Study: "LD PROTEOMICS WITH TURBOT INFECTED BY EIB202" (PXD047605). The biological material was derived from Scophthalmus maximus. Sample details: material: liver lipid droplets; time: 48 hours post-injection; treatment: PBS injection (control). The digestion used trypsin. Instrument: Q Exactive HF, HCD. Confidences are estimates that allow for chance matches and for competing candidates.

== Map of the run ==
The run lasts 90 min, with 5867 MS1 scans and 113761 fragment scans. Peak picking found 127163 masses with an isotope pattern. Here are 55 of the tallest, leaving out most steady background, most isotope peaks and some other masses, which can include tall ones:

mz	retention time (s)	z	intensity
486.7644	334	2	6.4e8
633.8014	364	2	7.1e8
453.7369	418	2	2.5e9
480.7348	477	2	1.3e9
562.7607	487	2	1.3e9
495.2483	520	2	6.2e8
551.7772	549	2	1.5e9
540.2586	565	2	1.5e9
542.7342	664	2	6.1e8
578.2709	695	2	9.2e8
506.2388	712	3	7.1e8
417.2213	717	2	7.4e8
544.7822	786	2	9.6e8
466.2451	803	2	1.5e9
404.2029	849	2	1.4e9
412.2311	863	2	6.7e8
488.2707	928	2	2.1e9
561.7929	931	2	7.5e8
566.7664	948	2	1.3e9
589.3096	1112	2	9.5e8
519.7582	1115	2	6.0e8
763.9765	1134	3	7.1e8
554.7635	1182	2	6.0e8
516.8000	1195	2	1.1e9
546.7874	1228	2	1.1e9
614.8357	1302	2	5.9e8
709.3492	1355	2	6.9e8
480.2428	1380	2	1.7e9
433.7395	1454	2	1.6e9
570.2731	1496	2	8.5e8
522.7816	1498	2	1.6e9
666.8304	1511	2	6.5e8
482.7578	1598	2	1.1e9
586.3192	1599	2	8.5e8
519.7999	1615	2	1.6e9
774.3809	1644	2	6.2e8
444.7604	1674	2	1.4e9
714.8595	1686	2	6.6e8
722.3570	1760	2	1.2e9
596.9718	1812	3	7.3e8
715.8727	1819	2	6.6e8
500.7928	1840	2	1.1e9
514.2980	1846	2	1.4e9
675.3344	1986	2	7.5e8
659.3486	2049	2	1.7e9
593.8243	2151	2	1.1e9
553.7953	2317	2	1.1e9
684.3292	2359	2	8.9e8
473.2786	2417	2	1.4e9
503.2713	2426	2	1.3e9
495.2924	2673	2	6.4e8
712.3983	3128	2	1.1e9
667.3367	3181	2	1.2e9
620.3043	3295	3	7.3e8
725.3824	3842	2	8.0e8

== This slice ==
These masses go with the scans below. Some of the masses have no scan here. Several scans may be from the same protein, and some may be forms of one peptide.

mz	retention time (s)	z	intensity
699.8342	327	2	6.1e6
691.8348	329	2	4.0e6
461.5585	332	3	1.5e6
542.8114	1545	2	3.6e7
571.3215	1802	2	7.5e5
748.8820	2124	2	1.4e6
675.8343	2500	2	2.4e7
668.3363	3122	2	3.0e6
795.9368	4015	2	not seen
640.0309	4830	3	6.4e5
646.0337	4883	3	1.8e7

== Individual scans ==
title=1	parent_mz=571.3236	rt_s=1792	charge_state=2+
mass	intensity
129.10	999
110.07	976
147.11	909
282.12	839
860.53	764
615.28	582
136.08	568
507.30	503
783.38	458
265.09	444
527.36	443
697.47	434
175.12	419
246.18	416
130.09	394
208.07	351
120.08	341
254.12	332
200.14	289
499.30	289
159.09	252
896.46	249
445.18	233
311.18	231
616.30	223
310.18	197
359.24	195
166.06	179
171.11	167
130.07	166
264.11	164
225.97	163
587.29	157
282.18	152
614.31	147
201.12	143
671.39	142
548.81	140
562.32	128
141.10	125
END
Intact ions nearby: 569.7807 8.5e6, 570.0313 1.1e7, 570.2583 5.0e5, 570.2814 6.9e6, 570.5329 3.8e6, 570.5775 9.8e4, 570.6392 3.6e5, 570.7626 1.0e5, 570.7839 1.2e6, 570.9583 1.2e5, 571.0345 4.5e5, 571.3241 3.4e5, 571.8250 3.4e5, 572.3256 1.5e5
Suggested sequence: (cam)-SHYGIPAIVK
Posterior probability: 80%
Competing matches: SH(cam)YGIPAIVK, probability 5%
Source protein: Uncharacterized protein (F2P81_010614, A0A6A4T140)
Explained peaks (first sequence):
ion	m/z
y1-H2O	129.10
Imm-H	110.07
y1	147.11
b2	282.12
y8	860.53
b5	615.28
Imm-Y	136.08
b7	783.38
y5	527.36
y7	697.47
y2	246.18
y1-NH3	130.09
a2	254.12
y9++	499.30
b8	896.46
b3	445.18
internal GI	171.11
b2-H2O	264.11
internal IPA	282.18
prec-H2O++	562.32

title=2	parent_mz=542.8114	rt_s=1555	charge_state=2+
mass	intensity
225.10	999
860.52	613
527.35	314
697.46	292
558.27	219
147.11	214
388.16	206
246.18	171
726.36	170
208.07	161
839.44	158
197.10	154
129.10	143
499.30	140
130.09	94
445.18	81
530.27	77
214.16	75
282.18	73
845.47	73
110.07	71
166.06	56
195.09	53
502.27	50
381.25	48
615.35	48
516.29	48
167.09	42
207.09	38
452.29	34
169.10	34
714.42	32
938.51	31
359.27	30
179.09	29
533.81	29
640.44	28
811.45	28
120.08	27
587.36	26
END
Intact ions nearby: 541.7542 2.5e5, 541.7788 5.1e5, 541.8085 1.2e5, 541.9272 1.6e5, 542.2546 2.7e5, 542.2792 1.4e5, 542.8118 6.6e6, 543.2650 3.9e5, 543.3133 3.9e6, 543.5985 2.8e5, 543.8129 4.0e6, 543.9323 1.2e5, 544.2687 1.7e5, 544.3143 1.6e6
Suggested sequence: SHYGIPAIVK
Posterior probability: 99%
Source protein: Uncharacterized protein (F2P81_010614, A0A6A4T140)
Explained peaks:
ion	m/z
b2	225.10
y8	860.52
y5	527.35
y7	697.46
b5	558.27
y1	147.11
b3	388.16
y2	246.18
b7	726.36
b8	839.44
a2	197.10
y1-H2O	129.10
y9++	499.30
y1-NH3	130.09
b4	445.18
a5	530.27
internal IPA	282.18
Imm-H	110.07
internal PAIV	381.25
b2-H2O	207.09
internal PA	169.10
b9	938.51
y3	359.27
prec-H2O++	533.81
y6	640.44

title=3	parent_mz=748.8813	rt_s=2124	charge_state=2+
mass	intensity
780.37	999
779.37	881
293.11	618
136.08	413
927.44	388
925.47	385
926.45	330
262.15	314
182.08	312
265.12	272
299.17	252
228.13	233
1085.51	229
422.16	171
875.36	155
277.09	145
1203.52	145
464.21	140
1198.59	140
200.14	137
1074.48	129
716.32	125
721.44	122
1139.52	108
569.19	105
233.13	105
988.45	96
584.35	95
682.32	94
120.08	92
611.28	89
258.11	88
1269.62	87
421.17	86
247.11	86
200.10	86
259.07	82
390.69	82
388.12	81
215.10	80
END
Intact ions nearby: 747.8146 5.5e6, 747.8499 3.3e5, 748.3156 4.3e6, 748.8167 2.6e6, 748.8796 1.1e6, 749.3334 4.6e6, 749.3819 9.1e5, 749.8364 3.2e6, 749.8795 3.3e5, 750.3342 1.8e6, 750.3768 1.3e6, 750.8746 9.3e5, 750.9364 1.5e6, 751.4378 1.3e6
Suggested sequence: NLALC(cam)PEN(deam)QAPLR
Posterior probability: 80%
Source protein: Uncharacterized protein (F2P81_010614, A0A6A4T140), if the peptide is right
Explained peaks:
ion	m/z
b7-H2O	780.37
y8	925.47
b3	299.17
b2	228.13
y9	1085.51
y10	1198.59
a2	200.14
y5	584.35
y11	1269.62

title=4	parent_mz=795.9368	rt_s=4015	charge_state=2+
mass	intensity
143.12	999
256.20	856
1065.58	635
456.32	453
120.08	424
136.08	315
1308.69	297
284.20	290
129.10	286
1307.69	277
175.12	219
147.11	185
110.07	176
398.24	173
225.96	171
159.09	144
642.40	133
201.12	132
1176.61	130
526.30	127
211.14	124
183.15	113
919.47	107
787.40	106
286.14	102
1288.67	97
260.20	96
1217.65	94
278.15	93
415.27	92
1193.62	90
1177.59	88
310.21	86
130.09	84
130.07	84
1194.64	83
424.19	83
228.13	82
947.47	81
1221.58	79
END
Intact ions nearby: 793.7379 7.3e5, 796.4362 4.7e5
Suggested sequence: (cam)-LLNQPYYWPVIK
Posterior probability: 70%
Source protein: Uncharacterized protein (F2P81_010614, A0A6A4T140), if the peptide is right
Explained peaks:
ion	m/z
a1	143.12
a2	256.20
y8	1065.58
y4	456.32
Imm-Y	136.08
y10 isotope	1308.69
b2	284.20
y1-H2O	129.10
y10	1307.69
y1	147.11
b3	398.24
Imm-W	159.09
y5	642.40
y9-NH3	1176.61
b4	526.30
y2	260.20
y9	1193.62
internal PVI	310.21
y1-NH3	130.09
internal PYY	424.19
internal LN	228.13

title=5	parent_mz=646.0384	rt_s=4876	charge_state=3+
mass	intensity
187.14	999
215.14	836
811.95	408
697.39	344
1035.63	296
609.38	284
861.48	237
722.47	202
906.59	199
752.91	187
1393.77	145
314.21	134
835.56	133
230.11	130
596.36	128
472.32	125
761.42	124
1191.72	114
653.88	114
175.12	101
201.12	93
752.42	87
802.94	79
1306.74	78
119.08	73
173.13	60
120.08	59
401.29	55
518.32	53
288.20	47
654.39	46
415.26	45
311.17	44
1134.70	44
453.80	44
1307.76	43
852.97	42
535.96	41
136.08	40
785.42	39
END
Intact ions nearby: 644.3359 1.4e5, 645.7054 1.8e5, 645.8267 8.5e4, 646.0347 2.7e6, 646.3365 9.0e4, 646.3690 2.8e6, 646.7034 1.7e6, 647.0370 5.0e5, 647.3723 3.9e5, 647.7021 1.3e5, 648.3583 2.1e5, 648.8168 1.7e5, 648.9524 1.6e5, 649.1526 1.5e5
Suggested sequence: TLVTQSN(deam)GVEALIHAILR
Posterior probability: 90%
Source protein: Uncharacterized protein (F2P81_010614, A0A6A4T140)
Explained peaks:
ion	m/z
a2	187.14
b2	215.14
y15++	811.95
y13++	697.39
y9	1035.63
y5	609.38
y16++	861.48
y6	722.47
y8	906.59
y14-NH3++	752.91
y13	1393.77
b3	314.21
y7	835.56
internal TQ	230.11
y11++	596.36
y4	472.32
y14++	761.42
y11	1191.72
y12++	653.88
y1	175.12
internal VT	201.12
y14-H2O++	752.42
y15-H2O++	802.94
y12	1306.74
internal VT-CO	173.13
y3	401.29
y9++	518.32
y2	288.20
b4	415.26
y10	1134.70
y8++	453.80
y16-NH3++	852.97

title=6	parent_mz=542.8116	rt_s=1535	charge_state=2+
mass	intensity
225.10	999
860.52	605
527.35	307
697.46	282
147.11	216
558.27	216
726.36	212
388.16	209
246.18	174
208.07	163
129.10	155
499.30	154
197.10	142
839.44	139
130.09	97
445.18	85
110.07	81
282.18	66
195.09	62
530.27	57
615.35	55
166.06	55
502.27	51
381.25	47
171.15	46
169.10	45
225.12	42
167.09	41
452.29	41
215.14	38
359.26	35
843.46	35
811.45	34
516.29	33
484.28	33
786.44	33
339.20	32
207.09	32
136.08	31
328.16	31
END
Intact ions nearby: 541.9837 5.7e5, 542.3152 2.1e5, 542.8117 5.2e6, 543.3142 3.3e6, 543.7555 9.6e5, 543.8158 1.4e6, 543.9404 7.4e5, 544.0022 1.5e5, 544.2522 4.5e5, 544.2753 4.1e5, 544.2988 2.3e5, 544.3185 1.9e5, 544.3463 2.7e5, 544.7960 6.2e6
Same precursor as scan 2 and at about the same time. Recurring here: scan 2's b8, y1, y2, y3, y5, y7, y8 and y9++.
Suggested sequence: SHYGIPAIVK
Posterior probability: 99%
Source protein: Uncharacterized protein (F2P81_010614, A0A6A4T140)
Explained peaks:
ion	m/z
b2	225.10
y8	860.52
y5	527.35
y7	697.46
y1	147.11
b5	558.27
b7	726.36
b3	388.16
y2	246.18
y1-H2O	129.10
y9++	499.30
a2	197.10
b8	839.44
y1-NH3	130.09
b4	445.18
Imm-H	110.07
internal IPA	282.18
a5	530.27
internal PAIV	381.25
internal PA	169.10
y3	359.26
a8	811.45
internal GIPA	339.20
b2-H2O	207.09
Imm-Y	136.08
b6++	328.16

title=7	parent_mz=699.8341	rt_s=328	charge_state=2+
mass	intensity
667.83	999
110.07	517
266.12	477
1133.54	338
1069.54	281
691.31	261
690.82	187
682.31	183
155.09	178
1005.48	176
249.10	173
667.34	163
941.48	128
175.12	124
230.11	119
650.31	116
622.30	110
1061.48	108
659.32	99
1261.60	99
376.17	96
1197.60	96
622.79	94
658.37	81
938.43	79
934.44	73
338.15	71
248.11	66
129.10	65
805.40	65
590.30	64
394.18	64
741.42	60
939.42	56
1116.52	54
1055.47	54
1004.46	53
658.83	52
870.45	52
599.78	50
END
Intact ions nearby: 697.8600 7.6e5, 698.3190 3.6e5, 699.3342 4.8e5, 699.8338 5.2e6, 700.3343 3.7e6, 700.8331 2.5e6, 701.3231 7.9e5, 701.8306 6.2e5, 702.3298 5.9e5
Suggested sequence: HQQAEM(ox)AQNAVR
Posterior probability: 99%
Source protein: Uncharacterized protein (F2P81_010614, A0A6A4T140)
Explained peaks:
ion	m/z
prec-CH4SO++	667.83
Imm-H	110.07
b2	266.12
y10	1133.54
y10-CH4SO	1069.54
prec-NH3++	691.31
prec-H2O++	690.82
y9	1005.48
b2-NH3	249.10
y9-CH4SO	941.48
y1	175.12
y11-H2O++	622.30
b10-CH4SO	1061.48
y11	1261.60
b3-H2O	376.17
y11-CH4SO	1197.60
y11-NH3++	622.79
y6	658.37
y8	934.44
b2-H2O	248.11
y7	805.40
b3	394.18
y10-NH3	1116.52
y8-CH4SO	870.45

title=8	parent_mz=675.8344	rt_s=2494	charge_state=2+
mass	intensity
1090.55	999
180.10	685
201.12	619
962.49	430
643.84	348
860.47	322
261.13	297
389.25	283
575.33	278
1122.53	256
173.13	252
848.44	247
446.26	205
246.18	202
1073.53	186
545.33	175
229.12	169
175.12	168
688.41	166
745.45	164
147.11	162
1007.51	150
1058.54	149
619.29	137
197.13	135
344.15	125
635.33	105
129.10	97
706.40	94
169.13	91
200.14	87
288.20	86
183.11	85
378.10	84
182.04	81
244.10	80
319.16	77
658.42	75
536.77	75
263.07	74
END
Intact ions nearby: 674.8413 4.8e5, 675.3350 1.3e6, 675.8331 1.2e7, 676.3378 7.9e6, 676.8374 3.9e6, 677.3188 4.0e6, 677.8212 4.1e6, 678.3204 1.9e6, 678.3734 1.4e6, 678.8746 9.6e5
Suggested sequence: LM(ox)QNC(cam)LWTLR
Posterior probability: 99%
Source protein: Uncharacterized protein (F2P81_010614, A0A6A4T140)
Explained peaks:
ion	m/z
y8	1090.55
y7	962.49
prec-CH4SO++	643.84
b2	261.13
y3	389.25
y4	575.33
y6	848.44
y8-NH3	1073.53
y1	175.12
y5	688.41
y9++	619.29
b2-CH4SO	197.13
y2	288.20
y8-H2O++	536.77

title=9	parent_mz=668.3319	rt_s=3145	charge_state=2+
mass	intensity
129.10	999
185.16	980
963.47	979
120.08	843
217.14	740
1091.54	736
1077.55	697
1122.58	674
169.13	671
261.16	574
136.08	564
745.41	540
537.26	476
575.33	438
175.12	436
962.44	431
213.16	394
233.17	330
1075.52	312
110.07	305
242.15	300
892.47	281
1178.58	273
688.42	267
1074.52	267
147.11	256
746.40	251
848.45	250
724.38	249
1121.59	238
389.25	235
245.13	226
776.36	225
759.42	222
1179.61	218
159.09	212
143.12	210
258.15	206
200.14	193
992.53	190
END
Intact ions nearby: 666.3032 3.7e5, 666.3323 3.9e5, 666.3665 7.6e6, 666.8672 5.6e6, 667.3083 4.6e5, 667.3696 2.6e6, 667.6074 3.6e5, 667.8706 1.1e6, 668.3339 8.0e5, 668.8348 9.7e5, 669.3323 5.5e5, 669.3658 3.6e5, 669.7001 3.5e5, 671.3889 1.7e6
Compared with scan 8, this peptide measures about 15.00 Da lighter. The peaks in common include that scan's y1, y3, y4, y5 and y6.
Suggested sequence: LMQN(deam)C(cam)LWTLR
Posterior probability: 99%
Source protein: Uncharacterized protein (F2P81_010614, A0A6A4T140)
Explained peaks:
ion	m/z
y7	963.47
a2	217.14
y8	1091.54
y8-H2O++	537.26
y4	575.33
y1	175.12
y8-NH3 isotope	1075.52
y5	688.42
y8-NH3	1074.52
y6	848.45
y3	389.25
b2	245.13
Imm-W	159.09

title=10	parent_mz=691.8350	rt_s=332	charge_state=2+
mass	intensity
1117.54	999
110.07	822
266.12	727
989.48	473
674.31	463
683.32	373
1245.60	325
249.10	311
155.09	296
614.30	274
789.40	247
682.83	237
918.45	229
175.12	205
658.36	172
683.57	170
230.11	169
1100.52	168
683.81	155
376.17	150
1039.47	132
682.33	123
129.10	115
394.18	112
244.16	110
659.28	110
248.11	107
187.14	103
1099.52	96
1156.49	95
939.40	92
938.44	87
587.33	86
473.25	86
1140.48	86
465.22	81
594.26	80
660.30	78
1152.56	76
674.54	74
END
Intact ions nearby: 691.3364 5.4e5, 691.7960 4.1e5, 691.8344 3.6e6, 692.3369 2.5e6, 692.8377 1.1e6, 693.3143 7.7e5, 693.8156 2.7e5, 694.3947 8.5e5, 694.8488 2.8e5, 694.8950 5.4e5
Compared with scan 7, the neutral mass is about 16.00 Da lighter. Shared peaks include scan 7's b2, b3, y1 and y6. Shifted by that mass: scan 7's y7 to 789.40, y8 to 918.45, y9 to 989.48, y10 to 1117.54, y11 to 1245.60.
Suggested sequence: HQQAEMAQNAVR
Posterior probability: 99%
Source protein: Uncharacterized protein (F2P81_010614, A0A6A4T140)
Explained peaks:
ion	m/z
y10	1117.54
Imm-H	110.07
b2	266.12
y9	989.48
prec-NH3++	683.32
y11	1245.60
b2-NH3	249.10
y11-H2O++	614.30
y7	789.40
prec-H2O++	682.83
y8	918.45
y1	175.12
y6	658.36
y10-NH3	1100.52
b3-H2O	376.17
b3	394.18
b2-H2O	248.11
y10-H2O	1099.52
y5	587.33
b4	465.22
b5	594.26

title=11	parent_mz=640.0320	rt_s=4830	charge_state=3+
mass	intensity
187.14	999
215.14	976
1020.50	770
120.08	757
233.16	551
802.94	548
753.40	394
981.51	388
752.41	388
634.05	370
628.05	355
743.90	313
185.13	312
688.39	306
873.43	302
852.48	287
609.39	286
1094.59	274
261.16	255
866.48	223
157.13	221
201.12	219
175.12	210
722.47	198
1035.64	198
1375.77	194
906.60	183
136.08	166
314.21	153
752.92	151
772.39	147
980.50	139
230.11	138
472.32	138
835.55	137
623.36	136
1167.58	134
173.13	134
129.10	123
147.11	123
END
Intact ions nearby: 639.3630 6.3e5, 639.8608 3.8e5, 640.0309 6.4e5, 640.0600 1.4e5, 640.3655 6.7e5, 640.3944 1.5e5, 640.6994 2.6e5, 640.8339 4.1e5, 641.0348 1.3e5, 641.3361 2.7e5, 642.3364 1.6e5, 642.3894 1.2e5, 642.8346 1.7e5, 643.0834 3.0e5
Relative to scan 5, the neutral mass is about 18.02 Da lighter. Recurring here: that scan's b3, y1, y4, y5, y6, y7, y8 and y9. Moved by the same mass, divided by the ion's charge: scan 5's y13 to 1375.77, y13++ to 688.39, y15++ to 802.94, y16++ to 852.48.
Suggested sequence: TLVTQSN(-nh3)GVEALIHAILR
Posterior probability: 70%
Source protein: Uncharacterized protein (F2P81_010614, A0A6A4T140), if the peptide is right
Explained peaks:
ion	m/z
a2	187.14
b2	215.14
y15++	802.94
y14-NH3++	743.90
internal AL	185.13
y13++	688.39
y16++	852.48
y5	609.39
internal AL-CO	157.13
internal VT	201.12
y1	175.12
y6	722.47
y9	1035.64
y13	1375.77
y8	906.60
b3	314.21
internal TQ	230.11
y4	472.32
y7	835.55
internal VT-CO	173.13

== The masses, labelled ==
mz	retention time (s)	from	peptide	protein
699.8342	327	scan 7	HQQAEM(ox)AQNAVR	Uncharacterized protein (A0A6A4T140)
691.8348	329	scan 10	HQQAEMAQNAVR	Uncharacterized protein (A0A6A4T140)
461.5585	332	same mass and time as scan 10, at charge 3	HQQAEMAQNAVR	Uncharacterized protein (A0A6A4T140)
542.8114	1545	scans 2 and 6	SHYGIPAIVK	Uncharacterized protein (A0A6A4T140)
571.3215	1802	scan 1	(cam)-SHYGIPAIVK (site uncertain)	Uncharacterized protein (A0A6A4T140)
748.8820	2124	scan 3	NLALC(cam)PEN(deam)QAPLR (uncertain)	Uncharacterized protein (A0A6A4T140), if the peptide is right
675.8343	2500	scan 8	LM(ox)QNC(cam)LWTLR	Uncharacterized protein (A0A6A4T140)
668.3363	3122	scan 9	LMQN(deam)C(cam)LWTLR	Uncharacterized protein (A0A6A4T140)
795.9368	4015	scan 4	(cam)-LLNQPYYWPVIK (uncertain)	Uncharacterized protein (A0A6A4T140), if the peptide is right
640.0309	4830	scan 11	TLVTQSN(-nh3)GVEALIHAILR (uncertain)	Uncharacterized protein (A0A6A4T140), if the peptide is right
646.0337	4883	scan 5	TLVTQSN(deam)GVEALIHAILR	Uncharacterized protein (A0A6A4T140)

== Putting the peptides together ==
- Scans 1, 2, 5, 6, 7, 8, 9 and 10: 4 peptides of Uncharacterized protein (F2P81_010614, A0A6A4T140). These scans cover residues 355-364, 414-431 and 453-474 of its 708 residues. Scans 3, 4 and 11 may belong here too.